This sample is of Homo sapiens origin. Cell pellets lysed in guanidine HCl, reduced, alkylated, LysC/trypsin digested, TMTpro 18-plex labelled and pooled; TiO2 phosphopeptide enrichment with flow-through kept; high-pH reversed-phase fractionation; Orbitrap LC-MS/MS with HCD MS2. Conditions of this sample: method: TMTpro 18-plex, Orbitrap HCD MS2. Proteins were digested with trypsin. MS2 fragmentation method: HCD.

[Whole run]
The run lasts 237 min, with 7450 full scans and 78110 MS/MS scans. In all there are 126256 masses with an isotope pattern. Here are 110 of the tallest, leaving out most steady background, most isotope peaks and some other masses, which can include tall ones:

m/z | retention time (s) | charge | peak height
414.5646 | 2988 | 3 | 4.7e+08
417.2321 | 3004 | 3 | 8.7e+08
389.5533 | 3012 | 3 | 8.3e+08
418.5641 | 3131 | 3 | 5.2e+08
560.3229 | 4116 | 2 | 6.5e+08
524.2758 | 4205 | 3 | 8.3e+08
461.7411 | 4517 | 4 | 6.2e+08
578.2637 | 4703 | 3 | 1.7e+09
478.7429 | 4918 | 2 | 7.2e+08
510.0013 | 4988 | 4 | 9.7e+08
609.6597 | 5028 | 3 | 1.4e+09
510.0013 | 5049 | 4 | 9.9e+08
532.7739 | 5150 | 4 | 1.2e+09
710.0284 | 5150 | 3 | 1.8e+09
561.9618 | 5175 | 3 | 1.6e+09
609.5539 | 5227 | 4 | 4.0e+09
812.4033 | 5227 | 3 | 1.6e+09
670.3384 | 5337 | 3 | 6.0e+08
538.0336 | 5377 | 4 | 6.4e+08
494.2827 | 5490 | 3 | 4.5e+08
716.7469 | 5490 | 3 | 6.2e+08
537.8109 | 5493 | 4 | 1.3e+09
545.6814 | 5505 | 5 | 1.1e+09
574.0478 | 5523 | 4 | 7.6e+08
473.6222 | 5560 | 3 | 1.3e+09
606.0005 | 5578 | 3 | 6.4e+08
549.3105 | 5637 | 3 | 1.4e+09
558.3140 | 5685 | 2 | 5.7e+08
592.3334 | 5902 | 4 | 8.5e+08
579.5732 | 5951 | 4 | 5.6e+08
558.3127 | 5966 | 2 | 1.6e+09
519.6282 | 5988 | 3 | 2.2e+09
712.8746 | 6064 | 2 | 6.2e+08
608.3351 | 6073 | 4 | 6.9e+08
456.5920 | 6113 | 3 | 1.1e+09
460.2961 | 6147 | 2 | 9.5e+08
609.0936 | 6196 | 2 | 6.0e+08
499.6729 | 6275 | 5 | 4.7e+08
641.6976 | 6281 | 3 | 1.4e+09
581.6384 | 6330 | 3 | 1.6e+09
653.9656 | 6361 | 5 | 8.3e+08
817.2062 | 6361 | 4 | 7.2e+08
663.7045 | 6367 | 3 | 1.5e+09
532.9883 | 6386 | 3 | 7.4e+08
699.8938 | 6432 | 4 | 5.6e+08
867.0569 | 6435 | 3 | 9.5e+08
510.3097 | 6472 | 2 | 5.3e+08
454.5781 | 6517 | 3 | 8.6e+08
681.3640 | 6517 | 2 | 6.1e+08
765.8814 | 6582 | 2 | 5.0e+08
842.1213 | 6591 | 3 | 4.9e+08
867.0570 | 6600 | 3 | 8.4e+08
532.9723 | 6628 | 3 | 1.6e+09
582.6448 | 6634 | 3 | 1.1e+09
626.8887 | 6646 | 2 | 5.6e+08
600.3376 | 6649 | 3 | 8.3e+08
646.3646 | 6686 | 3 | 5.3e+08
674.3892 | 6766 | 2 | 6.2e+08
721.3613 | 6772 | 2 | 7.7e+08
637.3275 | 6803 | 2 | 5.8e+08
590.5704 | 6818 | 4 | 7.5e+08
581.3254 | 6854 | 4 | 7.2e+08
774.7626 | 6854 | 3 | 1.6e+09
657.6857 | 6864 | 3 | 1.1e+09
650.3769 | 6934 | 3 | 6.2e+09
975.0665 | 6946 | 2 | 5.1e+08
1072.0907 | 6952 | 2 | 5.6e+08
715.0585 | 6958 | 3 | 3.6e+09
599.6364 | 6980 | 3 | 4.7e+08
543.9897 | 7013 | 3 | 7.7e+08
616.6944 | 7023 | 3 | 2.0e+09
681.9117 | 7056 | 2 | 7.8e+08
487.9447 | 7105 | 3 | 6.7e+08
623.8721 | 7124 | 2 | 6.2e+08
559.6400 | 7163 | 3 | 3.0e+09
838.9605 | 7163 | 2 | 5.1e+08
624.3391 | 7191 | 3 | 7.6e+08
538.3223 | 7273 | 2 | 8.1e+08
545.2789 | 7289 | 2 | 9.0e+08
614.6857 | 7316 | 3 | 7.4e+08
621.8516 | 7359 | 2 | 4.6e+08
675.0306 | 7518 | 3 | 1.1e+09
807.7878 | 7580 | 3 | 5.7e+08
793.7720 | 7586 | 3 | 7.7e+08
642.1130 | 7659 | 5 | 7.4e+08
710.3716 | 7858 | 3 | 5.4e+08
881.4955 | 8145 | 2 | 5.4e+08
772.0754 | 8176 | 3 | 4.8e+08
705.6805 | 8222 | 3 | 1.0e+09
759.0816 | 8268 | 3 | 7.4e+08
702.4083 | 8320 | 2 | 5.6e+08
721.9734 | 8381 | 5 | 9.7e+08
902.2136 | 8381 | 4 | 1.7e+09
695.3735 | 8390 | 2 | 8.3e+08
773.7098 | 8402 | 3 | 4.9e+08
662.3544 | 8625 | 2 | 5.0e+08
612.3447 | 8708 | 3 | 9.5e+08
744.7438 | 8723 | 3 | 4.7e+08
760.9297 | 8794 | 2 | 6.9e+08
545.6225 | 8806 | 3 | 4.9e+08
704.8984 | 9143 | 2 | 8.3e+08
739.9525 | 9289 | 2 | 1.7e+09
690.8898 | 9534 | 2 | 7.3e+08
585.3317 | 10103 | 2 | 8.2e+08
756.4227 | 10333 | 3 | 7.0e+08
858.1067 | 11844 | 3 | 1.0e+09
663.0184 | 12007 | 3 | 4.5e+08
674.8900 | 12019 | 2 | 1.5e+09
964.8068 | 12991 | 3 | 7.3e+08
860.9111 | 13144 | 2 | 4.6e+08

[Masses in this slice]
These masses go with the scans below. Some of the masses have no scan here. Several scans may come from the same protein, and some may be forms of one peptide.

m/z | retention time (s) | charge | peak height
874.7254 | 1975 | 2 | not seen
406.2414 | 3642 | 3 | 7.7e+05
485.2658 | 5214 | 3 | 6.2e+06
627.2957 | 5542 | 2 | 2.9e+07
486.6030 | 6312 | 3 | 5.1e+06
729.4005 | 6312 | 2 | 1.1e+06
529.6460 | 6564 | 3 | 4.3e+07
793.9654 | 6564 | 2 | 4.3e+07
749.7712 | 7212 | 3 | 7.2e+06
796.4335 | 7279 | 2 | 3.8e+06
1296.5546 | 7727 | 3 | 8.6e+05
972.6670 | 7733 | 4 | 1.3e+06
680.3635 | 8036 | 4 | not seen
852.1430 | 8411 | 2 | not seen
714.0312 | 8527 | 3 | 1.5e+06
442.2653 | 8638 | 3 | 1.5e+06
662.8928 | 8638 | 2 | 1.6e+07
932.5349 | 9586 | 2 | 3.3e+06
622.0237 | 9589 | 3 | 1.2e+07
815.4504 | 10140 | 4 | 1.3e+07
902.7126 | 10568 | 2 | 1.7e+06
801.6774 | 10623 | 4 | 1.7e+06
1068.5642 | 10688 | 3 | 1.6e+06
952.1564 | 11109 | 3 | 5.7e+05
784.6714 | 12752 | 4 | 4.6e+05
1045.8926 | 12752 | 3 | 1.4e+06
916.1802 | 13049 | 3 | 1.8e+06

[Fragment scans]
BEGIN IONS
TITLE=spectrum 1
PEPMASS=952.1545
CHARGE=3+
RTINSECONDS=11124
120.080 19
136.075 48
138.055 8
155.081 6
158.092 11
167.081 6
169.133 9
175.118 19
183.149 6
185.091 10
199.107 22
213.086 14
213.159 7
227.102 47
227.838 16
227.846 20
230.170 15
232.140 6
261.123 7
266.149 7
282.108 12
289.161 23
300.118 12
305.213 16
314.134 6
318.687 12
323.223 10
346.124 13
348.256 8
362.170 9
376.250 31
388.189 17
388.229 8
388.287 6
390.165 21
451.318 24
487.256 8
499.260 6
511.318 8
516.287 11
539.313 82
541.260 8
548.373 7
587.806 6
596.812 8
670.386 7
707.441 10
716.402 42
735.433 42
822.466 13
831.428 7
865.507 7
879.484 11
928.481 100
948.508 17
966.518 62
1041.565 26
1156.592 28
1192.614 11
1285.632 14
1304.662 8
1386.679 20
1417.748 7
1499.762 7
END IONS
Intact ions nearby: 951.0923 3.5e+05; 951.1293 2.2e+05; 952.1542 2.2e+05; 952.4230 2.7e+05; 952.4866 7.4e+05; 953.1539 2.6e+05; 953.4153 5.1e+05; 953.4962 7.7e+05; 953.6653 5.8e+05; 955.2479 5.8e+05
Explained peaks:
175.118 y_1 +R
232.140 y_2 +G
289.161 y_3 +G
388.229 y_4 +V
516.287 y_5 +Q
716.402 y_7 +SI
831.428 y_8 +D
928.481 y_9 +P
1041.565 y_10 +L
1156.592 y_11 +D
1285.632 y_12 +E
1386.679 y_13 +T
1499.762 y_14 +L
376.250 b_1 +[TMTpro]-A
539.313 b_2 +Y
735.433 b_4 +PV
822.466 b_5 +S
879.484 b_6 +G
966.518 b_7 +S
1192.614 b_9 +PE
158.092 y_1-NH3
499.260 y_5-NH3
948.508 b_7-H2O
348.256 a_1
511.318 a_2
707.441 a_4
167.081 int. SP-H2O
185.091 int. SP
199.107 int. PE-CO
213.086 int. PD
227.102 int. PE
261.123 int. YP
282.108 int. PDS-H2O
300.118 int. PDS
314.134 int. SPE
346.124 int. TED
390.165 int. PEY
541.260 int. PDSIQ
136.075 Imm-Y
305.213 intact tag
ID: [TMTpro]-AYPVSGSPEYLTEDLPDSIQVGGR
Reliability: secure
From: PHD finger protein 3 (PHF3, Q92576)

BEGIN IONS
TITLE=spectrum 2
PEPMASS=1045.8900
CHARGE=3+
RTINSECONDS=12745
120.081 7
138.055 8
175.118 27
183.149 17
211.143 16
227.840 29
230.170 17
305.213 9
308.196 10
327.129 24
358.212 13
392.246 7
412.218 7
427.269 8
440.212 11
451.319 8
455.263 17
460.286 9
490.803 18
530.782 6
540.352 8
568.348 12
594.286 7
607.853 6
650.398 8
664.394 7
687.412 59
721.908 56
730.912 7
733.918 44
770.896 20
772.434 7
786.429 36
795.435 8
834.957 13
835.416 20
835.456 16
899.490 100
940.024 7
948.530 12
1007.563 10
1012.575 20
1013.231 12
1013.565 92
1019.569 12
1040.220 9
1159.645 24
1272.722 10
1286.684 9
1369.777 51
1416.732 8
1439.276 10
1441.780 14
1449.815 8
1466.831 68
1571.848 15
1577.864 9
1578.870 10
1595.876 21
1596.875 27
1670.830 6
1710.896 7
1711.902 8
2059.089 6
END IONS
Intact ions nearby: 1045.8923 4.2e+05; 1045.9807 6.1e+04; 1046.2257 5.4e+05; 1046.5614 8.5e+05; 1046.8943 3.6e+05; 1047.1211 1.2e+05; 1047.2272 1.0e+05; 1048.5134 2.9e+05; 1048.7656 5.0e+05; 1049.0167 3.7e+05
Explained peaks:
175.118 y_1 +R
460.286 y_4 +ATI
687.412 y_6 +NI
899.490 y_8 +PD
1012.575 y_9 +I
1159.645 y_10 +F
1272.722 y_11 +L
1369.777 y_12 +P
1466.831 y_13 +P
733.918 y_13++
1595.876 y_14 +E
1710.896 y_15 +D
392.246 b_1 +[TMTpro]-S
770.896 b_8++
835.416 b_9++ +E
1449.815 y_13-NH3
1577.864 y_14-H2O
490.803 b_4-H3PO4++
530.782 b_4-H2O++
607.853 b_6-H3PO4++
664.394 b_7-H3PO4++
721.908 b_8-H3PO4++
1571.848 b_9-H3PO4
786.429 b_9-H3PO4++
834.957 b_10-H3PO4++
940.024 b_12-H3PO4++
1013.565 b_13-H3PO4++
1013.231 p-H3PO4+++
1040.220 p-NH3+++
183.149 int. PL-CO
211.143 int. PL
308.196 int. PPL
327.129 int. PDN
358.212 int. PLF
440.212 int. IPDN
455.263 int. PPLF
568.348 int. PPLFI
120.081 Imm-F
305.213 intact tag
835.456 b_10-H3PO4++ iso1
1578.870 y_14-H2O iso1
1596.875 y_14 iso1
1711.902 y_15 iso1
ID: [TMTpro]-SSK[TMTpro]S[Phospho]FSLDEPPLFIPDNIATIR
Reliability: uncertain
Other contenders: [TMTpro]-SS[Phospho]K[TMTpro]SFSLDEPPLFIPDNIATIR (outside chance); [TMTpro]-S[Phospho]SK[TMTpro]SFSLDEPPLFIPDNIATIR (outside chance)
Localization is not certain.
From: PHD finger protein 3 (PHF3, Q92576)

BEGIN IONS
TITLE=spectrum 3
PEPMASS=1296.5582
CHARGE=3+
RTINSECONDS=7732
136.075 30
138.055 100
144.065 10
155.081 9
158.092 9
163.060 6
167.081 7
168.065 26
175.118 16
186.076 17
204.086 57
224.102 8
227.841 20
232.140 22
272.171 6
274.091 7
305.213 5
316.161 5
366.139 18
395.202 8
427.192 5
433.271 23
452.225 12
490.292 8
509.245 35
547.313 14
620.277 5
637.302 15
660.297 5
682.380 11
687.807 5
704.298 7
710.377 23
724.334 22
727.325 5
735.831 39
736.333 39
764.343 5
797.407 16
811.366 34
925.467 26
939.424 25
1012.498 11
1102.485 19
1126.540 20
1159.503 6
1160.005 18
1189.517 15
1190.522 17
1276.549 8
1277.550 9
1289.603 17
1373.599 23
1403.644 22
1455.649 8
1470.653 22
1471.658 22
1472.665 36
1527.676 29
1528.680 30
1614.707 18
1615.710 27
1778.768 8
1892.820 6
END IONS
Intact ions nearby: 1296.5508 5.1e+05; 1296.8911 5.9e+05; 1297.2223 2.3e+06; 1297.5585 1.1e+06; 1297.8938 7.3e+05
Explained peaks:
175.118 y_1 +R
232.140 y_2 +G
395.202 y_3 +Y
452.225 y_4 +G
509.245 y_5 +G
637.302 y_6 +Q
724.334 y_7 +S
811.366 y_8 +S
939.424 y_9 +Q
1102.485 y_10 +Y
1189.517 y_11 +S
1276.549 y_12 +S
1373.599 y_13 +P
1470.653 y_14 +P
735.831 y_14++
1527.676 y_15 +G
764.343 y_15++
1614.707 y_16 +S
1159.503 y_23++
433.271 b_1 +[TMTpro]-Q
490.292 b_2 +G
547.313 b_3 +G
710.377 b_4 +Y
797.407 b_5 +S
925.467 b_6 +Q
1012.498 b_7 +S
1126.540 b_8 +N
1289.603 b_9 +Y
1403.644 b_10 +N
158.092 y_1-NH3
620.277 y_6-NH3
727.325 y_14-NH3++
1472.665 b_11-H3PO4
682.380 a_4
155.081 int. PG
427.192 int. PGSGQ
660.297 int. PPSSYQ
136.075 Imm-Y
305.213 intact tag
736.333 y_14++ iso1
1190.522 y_11 iso1
1277.550 y_12 iso1
1471.658 y_14 iso1
1528.680 y_15 iso1
1615.710 y_16 iso1
ID: [TMTpro]-QGGYSQSNYNS[Phospho]PGSGQNYSGPPSSYQSSQGGYGR
Reliability: secure
From: Interleukin enhancer-binding factor 3 (ILF3, Q12906)

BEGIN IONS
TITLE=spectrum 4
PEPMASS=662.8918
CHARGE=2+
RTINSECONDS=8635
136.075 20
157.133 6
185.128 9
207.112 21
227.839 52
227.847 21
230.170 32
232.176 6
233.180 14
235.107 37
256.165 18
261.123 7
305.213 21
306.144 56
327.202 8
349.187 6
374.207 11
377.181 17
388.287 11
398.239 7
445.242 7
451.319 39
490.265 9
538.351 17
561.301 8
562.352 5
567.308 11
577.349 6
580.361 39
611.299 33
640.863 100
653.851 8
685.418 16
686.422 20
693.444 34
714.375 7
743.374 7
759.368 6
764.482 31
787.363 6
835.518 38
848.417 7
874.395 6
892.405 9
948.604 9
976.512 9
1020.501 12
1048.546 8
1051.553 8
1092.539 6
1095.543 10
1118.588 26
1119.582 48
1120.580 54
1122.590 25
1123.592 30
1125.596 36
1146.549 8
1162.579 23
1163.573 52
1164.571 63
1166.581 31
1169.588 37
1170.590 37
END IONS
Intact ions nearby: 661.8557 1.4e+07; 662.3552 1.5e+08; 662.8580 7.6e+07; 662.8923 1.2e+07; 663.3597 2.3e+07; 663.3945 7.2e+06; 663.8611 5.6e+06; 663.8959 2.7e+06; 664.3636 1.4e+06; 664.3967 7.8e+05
Explained peaks:
451.319 y_1 +K[TMTpro]
580.361 y_2 +E
693.444 y_3 +L
764.482 y_4 +A
835.518 y_5 +A
948.604 y_6 +L
235.107 b_2 +AY
306.144 b_3 +A
377.181 b_4 +A
490.265 b_5 +L
561.301 b_6 +A
562.352 y_2-H2O
207.112 a_2
349.187 a_4
256.165 int. AAL
327.202 int. AALA
136.075 Imm-Y
305.213 intact tag
ID: AYAALAALEK[TMTpro]
Reliability: secure
From: Interleukin enhancer-binding factor 3 (ILF3, Q12906)

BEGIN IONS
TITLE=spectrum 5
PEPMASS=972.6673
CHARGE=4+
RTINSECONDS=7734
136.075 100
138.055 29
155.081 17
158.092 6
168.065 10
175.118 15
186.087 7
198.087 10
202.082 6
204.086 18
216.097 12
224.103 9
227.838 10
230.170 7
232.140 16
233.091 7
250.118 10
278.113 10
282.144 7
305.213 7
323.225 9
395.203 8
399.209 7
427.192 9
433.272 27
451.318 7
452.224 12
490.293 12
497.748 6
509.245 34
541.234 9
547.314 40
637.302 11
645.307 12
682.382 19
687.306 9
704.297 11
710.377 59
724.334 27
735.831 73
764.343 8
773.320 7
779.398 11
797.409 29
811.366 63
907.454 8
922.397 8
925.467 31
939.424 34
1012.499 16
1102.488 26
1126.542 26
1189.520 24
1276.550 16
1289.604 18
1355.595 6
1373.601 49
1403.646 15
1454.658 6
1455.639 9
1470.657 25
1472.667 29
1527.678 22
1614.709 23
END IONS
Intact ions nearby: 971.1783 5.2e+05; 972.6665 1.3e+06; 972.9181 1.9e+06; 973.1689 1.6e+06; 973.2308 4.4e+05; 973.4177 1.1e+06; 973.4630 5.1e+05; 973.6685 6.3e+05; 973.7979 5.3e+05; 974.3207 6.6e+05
Same neutral mass as scan 3, at another charge and at about the same time. Shared peaks include scan 3's y_11, y_12, y_13, y_14, y_14++, y_15, y_15++ and y_16.
Explained peaks:
175.118 y_1 +R
232.140 y_2 +G
395.203 y_3 +Y
452.224 y_4 +G
509.245 y_5 +G
637.302 y_6 +Q
724.334 y_7 +S
811.366 y_8 +S
939.424 y_9 +Q
1102.488 y_10 +Y
1189.520 y_11 +S
1276.550 y_12 +S
1373.601 y_13 +P
687.306 y_13++
1470.657 y_14 +P
735.831 y_14++
1527.678 y_15 +G
764.343 y_15++
1614.709 y_16 +S
433.272 b_1 +[TMTpro]-Q
490.293 b_2 +G
547.314 b_3 +G
710.377 b_4 +Y
797.409 b_5 +S
925.467 b_6 +Q
1012.499 b_7 +S
1126.542 b_8 +N
1289.604 b_9 +Y
1403.646 b_10 +N
158.092 y_1-NH3
922.397 y_9-NH3
1355.595 y_13-H2O
779.398 b_5-H2O
907.454 b_6-H2O
1472.667 b_11-H3PO4
682.382 a_4
155.081 int. PG
186.087 int. GQ
198.087 int. SQ-H2O
202.082 int. SN
216.097 int. SQ
250.118 int. NY-CO
278.113 int. NY
282.144 int. PPS
427.192 int. PGSGQ
541.234 int. PGSGQN
136.075 Imm-Y
305.213 intact tag
ID: [TMTpro]-QGGYSQSNYNS[Phospho]PGSGQNYSGPPSSYQSSQGGYGR
Reliability: probable
Other contenders: [TMTpro]-QGGYSQSNYNSPGS[Phospho]GQNYSGPPSSYQSSQGGYGR (outside chance)
Localization is not certain.
From: Interleukin enhancer-binding factor 3 (ILF3, Q12906)

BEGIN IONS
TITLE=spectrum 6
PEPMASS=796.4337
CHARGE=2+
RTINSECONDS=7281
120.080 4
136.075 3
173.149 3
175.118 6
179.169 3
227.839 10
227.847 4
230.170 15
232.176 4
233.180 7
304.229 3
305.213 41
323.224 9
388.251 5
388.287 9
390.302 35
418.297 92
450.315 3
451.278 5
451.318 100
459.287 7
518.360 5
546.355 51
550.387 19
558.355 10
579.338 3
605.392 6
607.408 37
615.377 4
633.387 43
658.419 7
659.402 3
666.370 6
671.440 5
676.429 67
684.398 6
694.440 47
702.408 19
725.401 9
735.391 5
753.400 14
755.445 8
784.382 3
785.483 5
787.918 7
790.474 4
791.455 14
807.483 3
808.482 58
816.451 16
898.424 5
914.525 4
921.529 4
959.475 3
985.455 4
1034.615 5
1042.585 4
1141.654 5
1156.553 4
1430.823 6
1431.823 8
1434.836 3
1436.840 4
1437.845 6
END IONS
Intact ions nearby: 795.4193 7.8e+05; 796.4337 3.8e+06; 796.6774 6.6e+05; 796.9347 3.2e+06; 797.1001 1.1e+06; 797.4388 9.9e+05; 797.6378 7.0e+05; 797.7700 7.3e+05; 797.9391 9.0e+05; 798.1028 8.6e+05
Explained peaks:
451.318 y_1 +K[TMTpro]
550.387 y_2 +V
607.408 y_3 +G
694.440 y_4 +S
808.482 y_5 +N
959.475 y_6 +C[Trioxidation]
418.297 b_1 +[TMTpro]-I
546.355 b_2 +Q
633.387 b_3 +S
784.382 b_4 +C[Trioxidation]
898.424 b_5 +N
985.455 b_6 +S
676.429 y_4-H2O
790.474 y_5-H2O
791.455 y_5-NH3
1156.553 y_8-H2O
615.377 b_3-H2O
390.302 a_1
518.360 a_2
605.392 a_3
787.918 p-NH3++
305.213 intact tag
ID: [TMTpro]-IQSC[Trioxidation]NSGVK[TMTpro]
Reliability: probable
From: PHD finger protein 3 (PHF3, Q92576)

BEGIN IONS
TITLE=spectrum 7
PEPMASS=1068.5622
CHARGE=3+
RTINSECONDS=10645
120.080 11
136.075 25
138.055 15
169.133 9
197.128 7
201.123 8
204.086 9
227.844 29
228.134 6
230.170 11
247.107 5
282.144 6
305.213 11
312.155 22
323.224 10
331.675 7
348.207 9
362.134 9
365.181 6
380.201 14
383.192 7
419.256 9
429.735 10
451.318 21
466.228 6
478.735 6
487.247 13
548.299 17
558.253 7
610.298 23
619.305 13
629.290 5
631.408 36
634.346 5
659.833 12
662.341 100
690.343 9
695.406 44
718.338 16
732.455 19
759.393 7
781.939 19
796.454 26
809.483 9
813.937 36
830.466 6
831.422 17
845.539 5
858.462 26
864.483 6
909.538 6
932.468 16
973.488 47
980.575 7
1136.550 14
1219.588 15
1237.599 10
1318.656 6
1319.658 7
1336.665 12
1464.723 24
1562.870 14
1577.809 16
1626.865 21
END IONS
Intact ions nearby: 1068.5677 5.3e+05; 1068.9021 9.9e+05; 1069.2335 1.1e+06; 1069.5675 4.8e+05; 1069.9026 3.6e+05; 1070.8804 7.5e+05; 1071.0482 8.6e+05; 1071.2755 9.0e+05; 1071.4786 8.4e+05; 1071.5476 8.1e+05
Explained peaks:
451.318 y_1 +K[TMTpro]
695.406 y_3 +PM[Oxidation]
348.207 y_3++
796.454 y_4 +T
909.538 y_5 +I
980.575 y_6 +A
1626.865 y_12
813.937 y_12++
419.256 b_1 +[TMTpro]-N
548.299 b_2 +E
662.341 b_3 +N
759.393 b_4 +P
858.462 b_5 +V
973.488 b_6 +D
1136.550 b_7 +Y
1237.599 b_8 +T
1336.665 b_9 +V
1464.723 b_10 +Q
1577.809 b_11 +I
631.408 y_3-CH4SO
732.455 y_4-CH4SO
845.539 y_5-CH4SO
1562.870 y_12-CH4SO
781.939 y_12-CH4SO++
1219.588 b_8-H2O
1318.656 b_9-H2O
634.346 a_3
830.466 a_5
169.133 int. PV-CO
197.128 int. PV
201.123 int. TV
228.134 int. VQ
282.144 int. PPS
312.155 int. PVD
383.192 int. PPST
136.075 Imm-Y
305.213 intact tag
1319.658 b_9-H2O iso1
ID: [TMTpro]-NENPVDYTVQIPPSTTYAITPM[Oxidation]K[TMTpro]
Reliability: secure
From: Interleukin enhancer-binding factor 3 (ILF3, Q12906)

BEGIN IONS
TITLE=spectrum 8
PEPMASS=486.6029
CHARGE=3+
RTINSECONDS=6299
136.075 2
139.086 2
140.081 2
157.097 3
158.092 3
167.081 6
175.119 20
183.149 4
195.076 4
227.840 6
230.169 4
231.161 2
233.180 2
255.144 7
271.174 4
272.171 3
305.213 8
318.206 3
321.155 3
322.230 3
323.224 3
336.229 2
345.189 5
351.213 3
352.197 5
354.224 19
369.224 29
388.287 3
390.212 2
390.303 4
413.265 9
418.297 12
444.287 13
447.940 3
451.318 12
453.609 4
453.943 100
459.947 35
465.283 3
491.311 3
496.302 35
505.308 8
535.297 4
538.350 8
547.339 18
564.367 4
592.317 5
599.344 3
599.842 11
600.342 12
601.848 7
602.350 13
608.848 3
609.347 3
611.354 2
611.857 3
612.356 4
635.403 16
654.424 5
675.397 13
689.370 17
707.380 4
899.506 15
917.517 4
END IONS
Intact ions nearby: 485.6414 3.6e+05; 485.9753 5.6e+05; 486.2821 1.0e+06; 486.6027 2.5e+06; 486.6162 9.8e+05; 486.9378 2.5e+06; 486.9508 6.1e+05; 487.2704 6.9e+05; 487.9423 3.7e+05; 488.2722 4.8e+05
Explained peaks:
175.119 y_1 +R
272.171 y_2 +P
369.224 y_3 +P
231.161 b_1++ +[TMTpro]-R
336.229 b_3++ +PL
413.265 b_5++ +PG
158.092 y_1-NH3
255.144 y_2-NH3
351.213 y_3-H2O
352.197 y_3-NH3
535.297 y_5-H3PO4
592.317 y_6-H3PO4
689.370 y_7-H3PO4
345.189 y_7-H3PO4++
899.506 y_9-H3PO4
271.174 b_2-NH3++
654.424 b_3-NH3
496.302 b_7-H3PO4++
453.943 p-H3PO4+++
305.213 intact tag
ID: [TMTpro]-RPLPGPS[Phospho]PPR
Reliability: secure
From: Regulator of G-protein signaling 12 (RGS12, O14924)

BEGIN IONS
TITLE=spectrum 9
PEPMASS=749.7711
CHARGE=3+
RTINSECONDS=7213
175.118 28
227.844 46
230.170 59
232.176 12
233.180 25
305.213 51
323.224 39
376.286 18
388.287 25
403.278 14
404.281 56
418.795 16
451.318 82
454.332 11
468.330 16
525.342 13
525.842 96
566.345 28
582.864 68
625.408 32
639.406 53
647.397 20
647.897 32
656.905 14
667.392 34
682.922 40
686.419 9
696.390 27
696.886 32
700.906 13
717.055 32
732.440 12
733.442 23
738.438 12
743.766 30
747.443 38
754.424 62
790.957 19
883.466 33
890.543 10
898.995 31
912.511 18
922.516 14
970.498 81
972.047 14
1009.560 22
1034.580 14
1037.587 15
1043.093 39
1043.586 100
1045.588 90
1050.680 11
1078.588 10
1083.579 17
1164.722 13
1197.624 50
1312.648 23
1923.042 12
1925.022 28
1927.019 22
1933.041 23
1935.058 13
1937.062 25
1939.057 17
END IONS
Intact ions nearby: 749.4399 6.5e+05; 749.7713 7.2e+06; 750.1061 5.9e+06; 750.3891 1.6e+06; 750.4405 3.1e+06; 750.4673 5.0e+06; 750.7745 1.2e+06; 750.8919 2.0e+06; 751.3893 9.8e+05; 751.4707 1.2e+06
Explained peaks:
451.318 y_1 +K[TMTpro]
566.345 y_2 +D
667.392 y_3 +T
754.424 y_4 +S
883.466 y_5 +E
970.498 y_6 +S
1083.579 y_7 +I
1197.624 y_8 +N
1312.648 y_9 +D
922.516 y_11++ +K[TMTpro]V
404.281 b_1 +[TMTpro]-V
418.795 b_2++ +K[TMTpro]
468.330 b_3++ +V
1050.680 b_4 +D
525.842 b_4++
1164.722 b_5 +N
582.864 b_5++
639.406 b_6++ +I
682.922 b_7++ +S
747.443 b_8++ +E
790.957 b_9++ +S
898.995 b_11++ +TD
738.438 b_8-H2O++
376.286 a_1
743.766 p-H2O+++
305.213 intact tag
ID: [TMTpro]-VK[TMTpro]VDNISESTDK[TMTpro]
Reliability: secure
From: PHD finger protein 3 (PHF3, Q92576)

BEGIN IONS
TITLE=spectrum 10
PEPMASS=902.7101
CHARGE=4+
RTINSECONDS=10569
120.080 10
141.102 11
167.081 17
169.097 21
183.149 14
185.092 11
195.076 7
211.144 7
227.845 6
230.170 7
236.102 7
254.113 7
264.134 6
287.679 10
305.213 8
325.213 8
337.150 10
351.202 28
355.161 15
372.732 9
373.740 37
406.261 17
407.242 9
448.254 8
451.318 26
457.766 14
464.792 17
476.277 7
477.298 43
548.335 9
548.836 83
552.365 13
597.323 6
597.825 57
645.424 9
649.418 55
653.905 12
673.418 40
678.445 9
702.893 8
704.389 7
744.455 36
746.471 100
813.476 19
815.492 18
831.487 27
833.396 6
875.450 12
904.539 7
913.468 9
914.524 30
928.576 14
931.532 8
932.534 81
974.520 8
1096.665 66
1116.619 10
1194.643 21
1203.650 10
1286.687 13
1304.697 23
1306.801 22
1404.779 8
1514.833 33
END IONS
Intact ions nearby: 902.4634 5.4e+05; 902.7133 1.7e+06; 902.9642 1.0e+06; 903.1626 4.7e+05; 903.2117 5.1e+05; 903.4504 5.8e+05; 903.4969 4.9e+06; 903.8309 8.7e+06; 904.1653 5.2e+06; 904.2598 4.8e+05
Explained peaks:
451.318 y_1 +K[TMTpro]
678.445 y_3 +NL
476.277 b_2 +[TMTpro]-GN
704.389 b_4 +ID
875.450 b_6 +GN
974.520 b_7 +V
120.080 Imm-F
305.213 intact tag
ID: [TMTpro]-GNIDGNVSC[Carbamidomethyl]SENLVANTARS[Phospho]PQFINLK[TMTpro] picked at isotope +1
Reliability: outside chance
Other contenders: [TMTpro]-GNIDGNVS[Phospho]C[Carbamidomethyl]SENLVANTARSPQFINLK[TMTpro] picked at isotope +1 (outside chance); [TMTpro]-GNIDGNVSC[Carbamidomethyl]S[Phospho]ENLVANTARSPQFINLK[TMTpro] picked at isotope +1 (outside chance)
Localization is not certain.
From: PHD finger protein 3 (PHF3, Q92576), if the peptide is right

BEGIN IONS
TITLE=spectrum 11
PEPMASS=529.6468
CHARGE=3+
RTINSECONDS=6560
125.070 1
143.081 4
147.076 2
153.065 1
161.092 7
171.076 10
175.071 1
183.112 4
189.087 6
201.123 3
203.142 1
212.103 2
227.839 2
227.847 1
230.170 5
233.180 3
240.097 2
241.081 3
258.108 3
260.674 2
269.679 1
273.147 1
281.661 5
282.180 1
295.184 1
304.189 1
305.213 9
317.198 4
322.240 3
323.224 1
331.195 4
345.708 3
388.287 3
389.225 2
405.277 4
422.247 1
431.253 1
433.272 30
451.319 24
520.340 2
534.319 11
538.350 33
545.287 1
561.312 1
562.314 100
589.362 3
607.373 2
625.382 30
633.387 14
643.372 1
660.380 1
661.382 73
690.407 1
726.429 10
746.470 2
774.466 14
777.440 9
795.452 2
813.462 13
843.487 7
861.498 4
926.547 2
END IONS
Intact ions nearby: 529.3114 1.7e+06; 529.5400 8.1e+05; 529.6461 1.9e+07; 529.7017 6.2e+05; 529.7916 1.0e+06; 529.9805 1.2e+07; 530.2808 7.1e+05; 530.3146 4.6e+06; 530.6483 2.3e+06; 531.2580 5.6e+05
Explained peaks:
451.319 y_1 +K[TMTpro]
538.350 y_2 +S
269.679 y_2++
625.382 y_3 +S
726.429 y_4 +T
813.462 y_5 +S
926.547 y_6 +I
433.272 b_1 +[TMTpro]-Q
562.314 b_2 +E
661.382 b_3 +V
774.466 b_4 +I
861.498 b_5 +S
520.340 y_2-H2O
260.674 y_2-H2O++
607.373 y_3-H2O
304.189 y_3-H2O++
795.452 y_5-H2O
545.287 b_2-NH3
643.372 b_3-H2O
843.487 b_5-H2O
405.277 a_1
534.319 a_2
633.387 a_3
746.470 a_4
147.076 int. SS-CO
161.092 int. ST-CO
171.076 int. ST-H2O
175.071 int. SS
183.112 int. IS-H2O
189.087 int. ST
201.123 int. IS
305.213 intact tag
ID: [TMTpro]-QEVISTSSK[TMTpro]
Reliability: secure
From: Small ribosomal subunit protein RACK1 (RACK1, P63244)

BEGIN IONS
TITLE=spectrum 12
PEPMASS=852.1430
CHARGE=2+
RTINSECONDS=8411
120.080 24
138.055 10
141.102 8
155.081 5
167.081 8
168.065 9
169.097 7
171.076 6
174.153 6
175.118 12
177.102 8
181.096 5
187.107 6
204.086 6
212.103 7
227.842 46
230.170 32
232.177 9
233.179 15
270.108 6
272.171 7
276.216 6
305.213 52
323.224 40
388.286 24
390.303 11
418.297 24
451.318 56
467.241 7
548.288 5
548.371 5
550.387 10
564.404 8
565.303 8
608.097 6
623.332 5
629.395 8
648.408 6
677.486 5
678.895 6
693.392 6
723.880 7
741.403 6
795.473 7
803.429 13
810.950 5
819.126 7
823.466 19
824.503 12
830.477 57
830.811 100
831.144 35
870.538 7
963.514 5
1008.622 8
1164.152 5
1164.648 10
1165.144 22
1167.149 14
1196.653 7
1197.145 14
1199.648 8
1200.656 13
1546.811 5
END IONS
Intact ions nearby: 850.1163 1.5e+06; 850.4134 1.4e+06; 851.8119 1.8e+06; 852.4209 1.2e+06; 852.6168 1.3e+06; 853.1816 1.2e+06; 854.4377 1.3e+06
Explained peaks: nothing assigned
ID: no reliable match

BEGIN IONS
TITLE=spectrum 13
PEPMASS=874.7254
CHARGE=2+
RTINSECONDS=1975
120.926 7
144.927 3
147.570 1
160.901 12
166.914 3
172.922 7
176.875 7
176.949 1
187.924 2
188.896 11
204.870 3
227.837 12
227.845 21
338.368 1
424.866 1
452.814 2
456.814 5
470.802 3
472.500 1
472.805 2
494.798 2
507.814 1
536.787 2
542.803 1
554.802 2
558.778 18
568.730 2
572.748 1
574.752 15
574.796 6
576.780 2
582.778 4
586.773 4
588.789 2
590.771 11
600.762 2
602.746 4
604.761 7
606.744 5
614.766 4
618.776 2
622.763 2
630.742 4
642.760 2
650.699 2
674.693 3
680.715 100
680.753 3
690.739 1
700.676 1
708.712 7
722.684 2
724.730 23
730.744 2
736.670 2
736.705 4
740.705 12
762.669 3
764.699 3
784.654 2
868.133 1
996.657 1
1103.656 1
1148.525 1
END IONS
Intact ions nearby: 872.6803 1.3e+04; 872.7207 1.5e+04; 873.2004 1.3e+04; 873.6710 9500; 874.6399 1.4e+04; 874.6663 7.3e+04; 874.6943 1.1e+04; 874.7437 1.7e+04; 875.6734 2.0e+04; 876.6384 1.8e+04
Explained peaks: nothing assigned
ID: unknown

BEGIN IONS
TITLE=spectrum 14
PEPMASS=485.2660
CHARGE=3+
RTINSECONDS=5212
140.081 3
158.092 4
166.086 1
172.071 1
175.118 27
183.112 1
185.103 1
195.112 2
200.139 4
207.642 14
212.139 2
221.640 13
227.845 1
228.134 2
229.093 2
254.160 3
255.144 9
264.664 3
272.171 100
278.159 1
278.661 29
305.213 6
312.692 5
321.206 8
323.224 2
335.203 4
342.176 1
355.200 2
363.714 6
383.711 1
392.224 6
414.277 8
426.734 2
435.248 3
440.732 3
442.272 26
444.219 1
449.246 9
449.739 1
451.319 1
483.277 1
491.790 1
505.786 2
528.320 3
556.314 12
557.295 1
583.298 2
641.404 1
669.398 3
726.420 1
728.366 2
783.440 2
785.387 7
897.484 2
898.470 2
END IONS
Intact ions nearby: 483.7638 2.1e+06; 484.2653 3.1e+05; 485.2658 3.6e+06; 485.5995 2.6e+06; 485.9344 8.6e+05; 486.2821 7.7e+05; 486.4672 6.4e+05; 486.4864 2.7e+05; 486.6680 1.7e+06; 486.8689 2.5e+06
Explained peaks:
175.118 y_1 +R
272.171 y_2 +P
444.219 y_4 +GD
728.366 y_7 +GNL
785.387 y_8 +G
898.470 y_9 +L
449.739 y_9++
442.272 b_1 +[TMTpro]-H
221.640 b_1++
556.314 b_2 +N
278.661 b_2++
669.398 b_3 +L
335.203 b_3++
726.420 b_4 +G
363.714 b_4++
783.440 b_5 +G
392.224 b_5++
897.484 b_6 +N
449.246 b_6++
505.786 b_7++ +L
158.092 y_1-NH3
254.160 y_2-H2O
255.144 y_2-NH3
355.200 b_4-NH3++
383.711 b_5-NH3++
440.732 b_6-NH3++
583.298 b_9-NH3++
414.277 a_1
528.320 a_2
641.404 a_3
172.071 int. GN
200.139 int. NL-CO
228.134 int. NL
229.093 int. GGN
342.176 int. NLGG
305.213 intact tag
ID: [TMTpro]-HNLGGNLGDPR
Reliability: secure
From: Epithelial discoidin domain-containing receptor 1 (DDR1, Q08345)

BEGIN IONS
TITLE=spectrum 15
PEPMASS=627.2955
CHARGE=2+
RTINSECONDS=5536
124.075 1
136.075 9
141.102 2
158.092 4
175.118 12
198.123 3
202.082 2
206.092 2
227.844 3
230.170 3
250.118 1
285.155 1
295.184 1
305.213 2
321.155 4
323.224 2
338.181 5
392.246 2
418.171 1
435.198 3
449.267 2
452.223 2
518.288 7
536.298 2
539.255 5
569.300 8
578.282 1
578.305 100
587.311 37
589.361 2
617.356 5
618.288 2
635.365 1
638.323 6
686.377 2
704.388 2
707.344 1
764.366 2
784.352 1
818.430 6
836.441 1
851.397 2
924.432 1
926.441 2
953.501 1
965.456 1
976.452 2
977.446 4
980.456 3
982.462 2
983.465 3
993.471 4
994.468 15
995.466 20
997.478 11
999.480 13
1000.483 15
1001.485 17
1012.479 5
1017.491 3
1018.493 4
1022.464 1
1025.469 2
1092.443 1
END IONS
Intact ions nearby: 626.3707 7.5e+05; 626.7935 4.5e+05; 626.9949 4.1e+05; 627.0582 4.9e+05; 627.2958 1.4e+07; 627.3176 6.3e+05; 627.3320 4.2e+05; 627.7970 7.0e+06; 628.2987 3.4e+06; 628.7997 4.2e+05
Explained peaks:
175.118 y_1 +R
338.181 y_2 +Y
452.223 y_3 +N
539.255 y_4 +S
638.323 y_5 +V
392.246 b_1 +[TMTpro]-S
449.267 b_2 +G
158.092 y_1-NH3
321.155 y_2-NH3
435.198 y_3-NH3
707.344 y_6-H3PO4
764.366 y_7-H3PO4
518.288 b_3-H3PO4
617.356 b_4-H3PO4
704.388 b_5-H3PO4
784.352 b_5-H2O
818.430 b_6-H3PO4
578.305 p-H3PO4++
618.288 p-H2O++
202.082 int. SN
136.075 Imm-Y
305.213 intact tag
ID: [TMTpro]-SGS[Phospho]VSNYR
Reliability: secure
From: 5'-AMP-activated protein kinase catalytic subunit alpha-1 (PRKAA1, Q13131)

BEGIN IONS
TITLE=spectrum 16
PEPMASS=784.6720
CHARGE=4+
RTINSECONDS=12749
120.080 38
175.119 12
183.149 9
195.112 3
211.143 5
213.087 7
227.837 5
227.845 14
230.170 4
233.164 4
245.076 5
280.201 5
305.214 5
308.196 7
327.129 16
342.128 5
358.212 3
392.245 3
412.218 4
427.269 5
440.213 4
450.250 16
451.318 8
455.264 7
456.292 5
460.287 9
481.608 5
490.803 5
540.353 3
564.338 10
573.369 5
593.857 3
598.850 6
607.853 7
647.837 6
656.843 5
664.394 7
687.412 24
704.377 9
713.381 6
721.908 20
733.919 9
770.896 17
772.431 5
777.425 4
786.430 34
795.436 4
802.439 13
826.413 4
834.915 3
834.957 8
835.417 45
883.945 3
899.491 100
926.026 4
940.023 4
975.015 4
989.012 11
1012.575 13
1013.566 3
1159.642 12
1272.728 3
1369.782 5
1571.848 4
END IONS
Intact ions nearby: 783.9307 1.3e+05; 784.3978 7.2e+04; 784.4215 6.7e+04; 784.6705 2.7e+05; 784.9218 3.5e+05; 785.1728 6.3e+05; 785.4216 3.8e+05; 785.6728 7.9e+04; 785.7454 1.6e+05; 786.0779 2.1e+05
Explained peaks:
175.119 y_1 +R
460.287 y_4 +ATI
573.369 y_5 +I
687.412 y_6 +N
802.439 y_7 +D
899.491 y_8 +P
450.250 y_8++
1012.575 y_9 +I
1159.642 y_10 +F
1272.728 y_11 +L
1369.782 y_12 +P
733.919 y_13++ +P
392.245 b_1 +[TMTpro]-S
456.292 b_3++ +SK[TMTpro]
656.843 b_6++ +S[Phospho]FS
713.381 b_7++ +L
770.896 b_8++ +D
835.417 b_9++ +E
883.945 b_10++ +P
989.012 b_12++ +PL
490.803 b_4-H3PO4++
564.338 b_5-H3PO4++
607.853 b_6-H3PO4++
647.837 b_6-H2O++
664.394 b_7-H3PO4++
704.377 b_7-H2O++
721.908 b_8-H3PO4++
1571.848 b_9-H3PO4
786.430 b_9-H3PO4++
826.413 b_9-H2O++
834.957 b_10-H3PO4++
940.023 b_12-H3PO4++
1013.566 b_13-H3PO4++
183.149 int. PL-CO
195.112 int. PP
211.143 int. PL
213.087 int. PD
245.076 int. DE
308.196 int. PPL
327.129 int. PDN
342.128 int. DEP
358.212 int. PLF
440.213 int. IPDN
455.264 int. PPLF
120.080 Imm-F
305.214 intact tag
ID: [TMTpro]-SSK[TMTpro]S[Phospho]FSLDEPPLFIPDNIATIR
Reliability: favoured
Other contenders: [TMTpro]-SS[Phospho]K[TMTpro]SFSLDEPPLFIPDNIATIR (outside chance)
Localization is not certain.
From: PHD finger protein 3 (PHF3, Q92576)

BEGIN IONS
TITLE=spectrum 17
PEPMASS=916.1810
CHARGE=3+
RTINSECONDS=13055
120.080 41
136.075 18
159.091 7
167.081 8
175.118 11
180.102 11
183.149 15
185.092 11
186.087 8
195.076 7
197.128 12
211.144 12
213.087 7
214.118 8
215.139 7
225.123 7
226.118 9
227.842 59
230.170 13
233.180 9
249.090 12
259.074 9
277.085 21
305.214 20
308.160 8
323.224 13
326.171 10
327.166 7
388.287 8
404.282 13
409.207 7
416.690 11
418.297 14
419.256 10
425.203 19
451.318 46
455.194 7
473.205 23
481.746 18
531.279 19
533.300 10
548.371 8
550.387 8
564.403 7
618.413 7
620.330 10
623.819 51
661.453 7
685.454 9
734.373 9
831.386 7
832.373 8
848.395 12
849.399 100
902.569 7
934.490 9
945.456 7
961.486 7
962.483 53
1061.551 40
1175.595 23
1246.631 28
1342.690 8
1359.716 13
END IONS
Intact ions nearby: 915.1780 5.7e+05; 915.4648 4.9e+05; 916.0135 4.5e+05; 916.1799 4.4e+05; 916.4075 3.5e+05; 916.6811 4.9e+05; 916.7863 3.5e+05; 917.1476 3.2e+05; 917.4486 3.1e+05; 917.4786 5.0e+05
Explained peaks: nothing assigned
ID: unidentified

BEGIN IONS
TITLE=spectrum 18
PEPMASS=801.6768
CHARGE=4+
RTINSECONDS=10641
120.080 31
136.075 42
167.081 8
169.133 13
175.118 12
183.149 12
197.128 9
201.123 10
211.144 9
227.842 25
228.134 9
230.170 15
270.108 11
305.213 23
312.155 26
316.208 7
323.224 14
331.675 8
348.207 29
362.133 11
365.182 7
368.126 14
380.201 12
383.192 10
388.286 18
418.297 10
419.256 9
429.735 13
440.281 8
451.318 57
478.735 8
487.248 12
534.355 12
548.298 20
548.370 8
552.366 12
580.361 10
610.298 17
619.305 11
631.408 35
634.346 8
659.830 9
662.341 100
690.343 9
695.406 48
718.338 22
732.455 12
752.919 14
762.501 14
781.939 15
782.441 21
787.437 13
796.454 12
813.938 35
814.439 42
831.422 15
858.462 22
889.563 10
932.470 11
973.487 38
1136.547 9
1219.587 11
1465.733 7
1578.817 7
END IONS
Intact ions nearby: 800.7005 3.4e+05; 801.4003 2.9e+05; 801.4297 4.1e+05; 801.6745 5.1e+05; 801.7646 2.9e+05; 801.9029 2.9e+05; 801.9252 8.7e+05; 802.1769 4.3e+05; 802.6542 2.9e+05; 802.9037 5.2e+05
Same neutral mass as scan 7, in a different charge state and at about the same time. Recurring here: that scan's b_5, b_6, b_7, y_1, y_3, y_3++, y_4 and y_12++.
Explained peaks:
451.318 y_1 +K[TMTpro]
695.406 y_3 +PM[Oxidation]
348.207 y_3++
796.454 y_4 +T
813.938 y_12++
419.256 b_1 +[TMTpro]-N
548.298 b_2 +E
662.341 b_3 +N
858.462 b_5 +PV
973.487 b_6 +D
1136.547 b_7 +Y
534.355 y_2-CH4SO
631.408 y_3-CH4SO
316.208 y_3-CH4SO++
732.455 y_4-CH4SO
781.939 y_12-CH4SO++
1219.587 b_8-H2O
634.346 a_3
312.155 int. PVD
383.192 int. PPST
136.075 Imm-Y
305.213 intact tag
782.441 y_12-CH4SO++ iso1
814.439 y_12++ iso1
ID: [TMTpro]-NENPVDYTVQIPPSTTYAITPM[Oxidation]K[TMTpro]
Reliability: probable
From: Interleukin enhancer-binding factor 3 (ILF3, Q12906)

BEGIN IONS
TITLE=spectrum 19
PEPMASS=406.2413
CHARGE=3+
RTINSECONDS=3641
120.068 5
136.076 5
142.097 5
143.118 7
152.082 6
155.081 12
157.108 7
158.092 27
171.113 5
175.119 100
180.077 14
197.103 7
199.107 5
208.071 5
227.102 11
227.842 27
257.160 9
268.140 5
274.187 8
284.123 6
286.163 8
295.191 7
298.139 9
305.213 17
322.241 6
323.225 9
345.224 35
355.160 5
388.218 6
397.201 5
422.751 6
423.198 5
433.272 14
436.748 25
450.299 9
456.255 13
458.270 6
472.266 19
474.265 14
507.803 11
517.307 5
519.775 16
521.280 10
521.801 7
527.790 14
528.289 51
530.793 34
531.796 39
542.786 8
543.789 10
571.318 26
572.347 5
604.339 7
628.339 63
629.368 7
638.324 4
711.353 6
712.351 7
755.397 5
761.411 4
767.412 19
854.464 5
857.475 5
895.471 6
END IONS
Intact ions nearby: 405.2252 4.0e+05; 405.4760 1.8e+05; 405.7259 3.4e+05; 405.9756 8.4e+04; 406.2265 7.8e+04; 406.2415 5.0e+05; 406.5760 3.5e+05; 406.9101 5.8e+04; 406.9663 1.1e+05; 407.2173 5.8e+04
Explained peaks:
175.119 y_1 +R
274.187 y_2 +V
345.224 y_3 +A
474.265 y_4 +E
571.318 y_5 +P
286.163 y_5++
628.339 y_6 +G
433.272 b_1 +[TMTpro]-Q
295.191 b_2++ +R
436.748 b_5++ +GPE
472.266 b_6++ +A
521.801 b_7++ +V
157.108 y_1-H2O
158.092 y_1-NH3
257.160 y_2-NH3
456.255 y_4-H2O
767.412 y_7-NH3
572.347 b_2-NH3
629.368 b_3-NH3
143.118 int. AV-CO
155.081 int. GP
171.113 int. AV
199.107 int. PE-CO
227.102 int. PE
284.123 int. GPE
298.139 int. PEA
355.160 int. GPEA
305.213 intact tag
ID: [TMTpro]-QRGPEAVR
Reliability: secure
From: Neurobeachin (NBEA, Q8NFP9)

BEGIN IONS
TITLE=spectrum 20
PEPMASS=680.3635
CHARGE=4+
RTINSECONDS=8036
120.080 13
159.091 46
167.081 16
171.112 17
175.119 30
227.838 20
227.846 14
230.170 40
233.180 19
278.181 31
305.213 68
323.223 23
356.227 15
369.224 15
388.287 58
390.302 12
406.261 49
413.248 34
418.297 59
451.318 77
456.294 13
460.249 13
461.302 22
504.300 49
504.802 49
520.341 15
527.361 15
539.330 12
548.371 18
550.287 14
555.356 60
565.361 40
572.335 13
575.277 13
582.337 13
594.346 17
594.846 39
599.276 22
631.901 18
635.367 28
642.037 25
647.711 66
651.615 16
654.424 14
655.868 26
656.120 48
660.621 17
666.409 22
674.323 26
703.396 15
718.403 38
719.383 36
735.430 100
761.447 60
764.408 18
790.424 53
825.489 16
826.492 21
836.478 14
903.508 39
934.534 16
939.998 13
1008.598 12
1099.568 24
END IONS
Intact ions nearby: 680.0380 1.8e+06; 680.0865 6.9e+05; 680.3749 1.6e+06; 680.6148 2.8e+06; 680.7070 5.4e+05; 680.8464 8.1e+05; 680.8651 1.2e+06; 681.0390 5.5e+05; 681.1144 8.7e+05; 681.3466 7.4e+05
Explained peaks:
451.318 y_1 +K[TMTpro]
599.276 y_7++
406.261 b_1 +[TMTpro]-T
719.383 b_4 +PSE
790.424 b_5 +A
903.508 b_6 +L
761.447 b_8++ +WK[TMTpro]
520.341 y_2-H3PO4
635.367 y_3-H3PO4
764.408 y_4-H3PO4
1099.568 y_7-H3PO4
550.287 y_7-H3PO4++
572.335 b_3-H2O
655.868 p-H3PO4++++
159.091 Imm-W
305.213 intact tag
656.120 p-H3PO4++++ iso1
ID: [TMTpro]-TPSEALWK[TMTpro]PTHEDS[Phospho]K[TMTpro]
Reliability: secure
From: General transcription factor 3C polypeptide 4 (GTF3C4, Q9UKN8)

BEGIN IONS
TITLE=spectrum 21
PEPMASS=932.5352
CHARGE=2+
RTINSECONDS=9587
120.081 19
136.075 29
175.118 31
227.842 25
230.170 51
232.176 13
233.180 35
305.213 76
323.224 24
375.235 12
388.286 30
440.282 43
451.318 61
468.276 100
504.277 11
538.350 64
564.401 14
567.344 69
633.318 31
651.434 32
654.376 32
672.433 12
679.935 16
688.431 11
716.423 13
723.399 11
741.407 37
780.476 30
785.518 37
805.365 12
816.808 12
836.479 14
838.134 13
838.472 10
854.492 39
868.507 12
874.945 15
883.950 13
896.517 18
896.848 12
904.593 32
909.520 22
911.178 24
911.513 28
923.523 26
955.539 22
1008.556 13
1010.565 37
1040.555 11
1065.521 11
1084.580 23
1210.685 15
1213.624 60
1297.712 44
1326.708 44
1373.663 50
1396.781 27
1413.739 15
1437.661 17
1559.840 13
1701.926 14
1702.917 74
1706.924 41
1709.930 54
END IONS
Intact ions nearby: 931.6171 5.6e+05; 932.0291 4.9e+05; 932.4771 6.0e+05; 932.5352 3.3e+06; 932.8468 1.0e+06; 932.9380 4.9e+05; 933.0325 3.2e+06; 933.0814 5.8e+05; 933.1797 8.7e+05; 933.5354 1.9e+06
Explained peaks:
451.318 y_1 +K[TMTpro]
538.350 y_2 +S
651.434 y_3 +I
780.476 y_4 +E
909.520 y_5 +E
1010.565 y_6 +T
1210.685 y_8 +SL
1297.712 y_9 +S
1396.781 y_10 +V
468.276 b_1 +[TMTpro]-Y
567.344 b_2 +V
654.376 b_3 +S
741.407 b_4 +S
854.492 b_5 +L
955.539 b_6 +T
1084.580 b_7 +E
1213.624 b_8 +E
1326.708 b_9 +I
1413.739 b_10 +S
723.399 b_4-H2O
836.479 b_5-H2O
440.282 a_1
923.523 p-H2O++
136.075 Imm-Y
305.213 intact tag
ID: [TMTpro]-YVSSLTEEISK[TMTpro]
Reliability: secure
From: Protein ERGIC-53 (LMAN1, P49257)

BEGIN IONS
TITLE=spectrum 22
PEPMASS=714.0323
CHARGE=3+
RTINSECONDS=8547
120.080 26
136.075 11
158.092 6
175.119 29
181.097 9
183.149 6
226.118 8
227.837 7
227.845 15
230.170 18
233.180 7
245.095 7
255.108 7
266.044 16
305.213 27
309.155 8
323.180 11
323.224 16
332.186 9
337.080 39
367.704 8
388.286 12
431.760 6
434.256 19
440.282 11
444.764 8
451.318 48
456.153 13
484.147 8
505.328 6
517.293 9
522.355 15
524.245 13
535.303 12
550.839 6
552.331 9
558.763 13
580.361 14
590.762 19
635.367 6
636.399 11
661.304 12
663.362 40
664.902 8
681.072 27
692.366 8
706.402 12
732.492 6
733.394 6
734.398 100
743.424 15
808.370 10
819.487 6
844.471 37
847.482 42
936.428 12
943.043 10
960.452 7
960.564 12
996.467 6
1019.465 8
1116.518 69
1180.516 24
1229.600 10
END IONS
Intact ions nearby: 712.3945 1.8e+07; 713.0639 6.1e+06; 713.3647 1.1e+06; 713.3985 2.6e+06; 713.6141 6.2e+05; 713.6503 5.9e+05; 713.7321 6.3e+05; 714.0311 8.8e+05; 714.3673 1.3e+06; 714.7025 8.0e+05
Explained peaks:
175.119 y_1 +R
524.245 y_4 +SFD
661.304 y_5 +H
808.370 y_6 +F
936.428 y_7 +Q
1180.516 y_9 +PM[Oxidation]
590.762 y_9++
434.256 b_1 +[TMTpro]-E
535.303 b_2 +T
663.362 b_3 +Q
734.398 b_4 +A
847.482 b_5 +I
960.564 b_6 +L
158.092 y_1-NH3
1019.465 y_8-CH4SO
1116.518 y_9-CH4SO
558.763 y_9-CH4SO++
1229.600 y_10-CH4SO
517.293 b_2-H2O
635.367 a_3
706.402 a_4
819.487 a_5
120.080 Imm-F
305.213 intact tag
ID: [TMTpro]-ETQAILPM[Oxidation]QFHSFDR
Reliability: secure
From: Neurobeachin (NBEA, Q8NFP9)

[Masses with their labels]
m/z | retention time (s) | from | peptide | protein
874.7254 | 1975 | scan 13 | unassigned | -
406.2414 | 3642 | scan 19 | [TMTpro]-QRGPEAVR | NBEA
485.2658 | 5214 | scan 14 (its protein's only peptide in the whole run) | [TMTpro]-HNLGGNLGDPR | DDR1 (rests on one peptide)
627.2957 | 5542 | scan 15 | [TMTpro]-SGS[Phospho]VSNYR | PRKAA1
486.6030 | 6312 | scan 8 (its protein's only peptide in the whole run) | [TMTpro]-RPLPGPS[Phospho]PPR | RGS12 (rests on one peptide)
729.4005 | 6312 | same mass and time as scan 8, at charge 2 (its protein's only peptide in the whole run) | [TMTpro]-RPLPGPS[Phospho]PPR | RGS12 (rests on one peptide)
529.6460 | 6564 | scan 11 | [TMTpro]-QEVISTSSK[TMTpro] | RACK1
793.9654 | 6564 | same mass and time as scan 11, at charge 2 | [TMTpro]-QEVISTSSK[TMTpro] | RACK1
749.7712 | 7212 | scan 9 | [TMTpro]-VK[TMTpro]VDNISESTDK[TMTpro] | PHF3
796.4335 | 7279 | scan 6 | [TMTpro]-IQSC[Trioxidation]NSGVK[TMTpro] | PHF3
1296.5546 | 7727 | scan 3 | [TMTpro]-QGGYSQSNYNS[Phospho]PGSGQNYSGPPSSYQSSQGGYGR | ILF3
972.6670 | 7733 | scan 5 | [TMTpro]-QGGYSQSNYNS[Phospho]PGSGQNYSGPPSSYQSSQGGYGR (site uncertain) | ILF3
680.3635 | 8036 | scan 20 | [TMTpro]-TPSEALWK[TMTpro]PTHEDS[Phospho]K[TMTpro] | GTF3C4
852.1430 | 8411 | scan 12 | unassigned | -
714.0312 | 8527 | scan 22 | [TMTpro]-ETQAILPM[Oxidation]QFHSFDR | NBEA
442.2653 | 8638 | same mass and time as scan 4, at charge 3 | AYAALAALEK[TMTpro] | ILF3
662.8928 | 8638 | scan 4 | AYAALAALEK[TMTpro] | ILF3
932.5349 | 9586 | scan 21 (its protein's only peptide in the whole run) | [TMTpro]-YVSSLTEEISK[TMTpro] | LMAN1 (rests on one peptide)
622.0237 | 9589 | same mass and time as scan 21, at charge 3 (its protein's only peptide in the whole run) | [TMTpro]-YVSSLTEEISK[TMTpro] | LMAN1 (rests on one peptide)
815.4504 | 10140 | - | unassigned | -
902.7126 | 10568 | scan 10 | [TMTpro]-GNIDGNVSC[Carbamidomethyl]SENLVANTARS[Phospho]PQFINLK[TMTpro] picked at isotope +1 (only a guess) | PHF3, if the peptide is right
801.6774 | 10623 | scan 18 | [TMTpro]-NENPVDYTVQIPPSTTYAITPM[Oxidation]K[TMTpro] | ILF3
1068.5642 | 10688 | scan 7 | [TMTpro]-NENPVDYTVQIPPSTTYAITPM[Oxidation]K[TMTpro] | ILF3
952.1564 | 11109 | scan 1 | [TMTpro]-AYPVSGSPEYLTEDLPDSIQVGGR | PHF3
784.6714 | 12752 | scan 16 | [TMTpro]-SSK[TMTpro]S[Phospho]FSLDEPPLFIPDNIATIR (site uncertain) | PHF3
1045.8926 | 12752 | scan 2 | [TMTpro]-SSK[TMTpro]S[Phospho]FSLDEPPLFIPDNIATIR (site uncertain) | PHF3
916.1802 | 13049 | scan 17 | unassigned | -

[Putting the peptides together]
- Scans 1, 2, 6, 9 and 16: 4 peptides of PHD finger protein 3 (PHF3, Q92576). These scans cover residues 558-566, 677-698, 1225-1248 and 1525-1536 of its 2039 residues. Scan 10 may belong here too.
- Scans 3, 4, 5, 7 and 18: 3 peptides of Interleukin enhancer-binding factor 3 (ILF3, Q12906). These scans cover residues 349-371, 578-587 and 850-883 of its 894 residues.
- Scans 19 and 22: 2 peptides of Neurobeachin (NBEA, Q8NFP9). These scans cover residues 1775-1789 and 2506-2513 of its 2946 residues.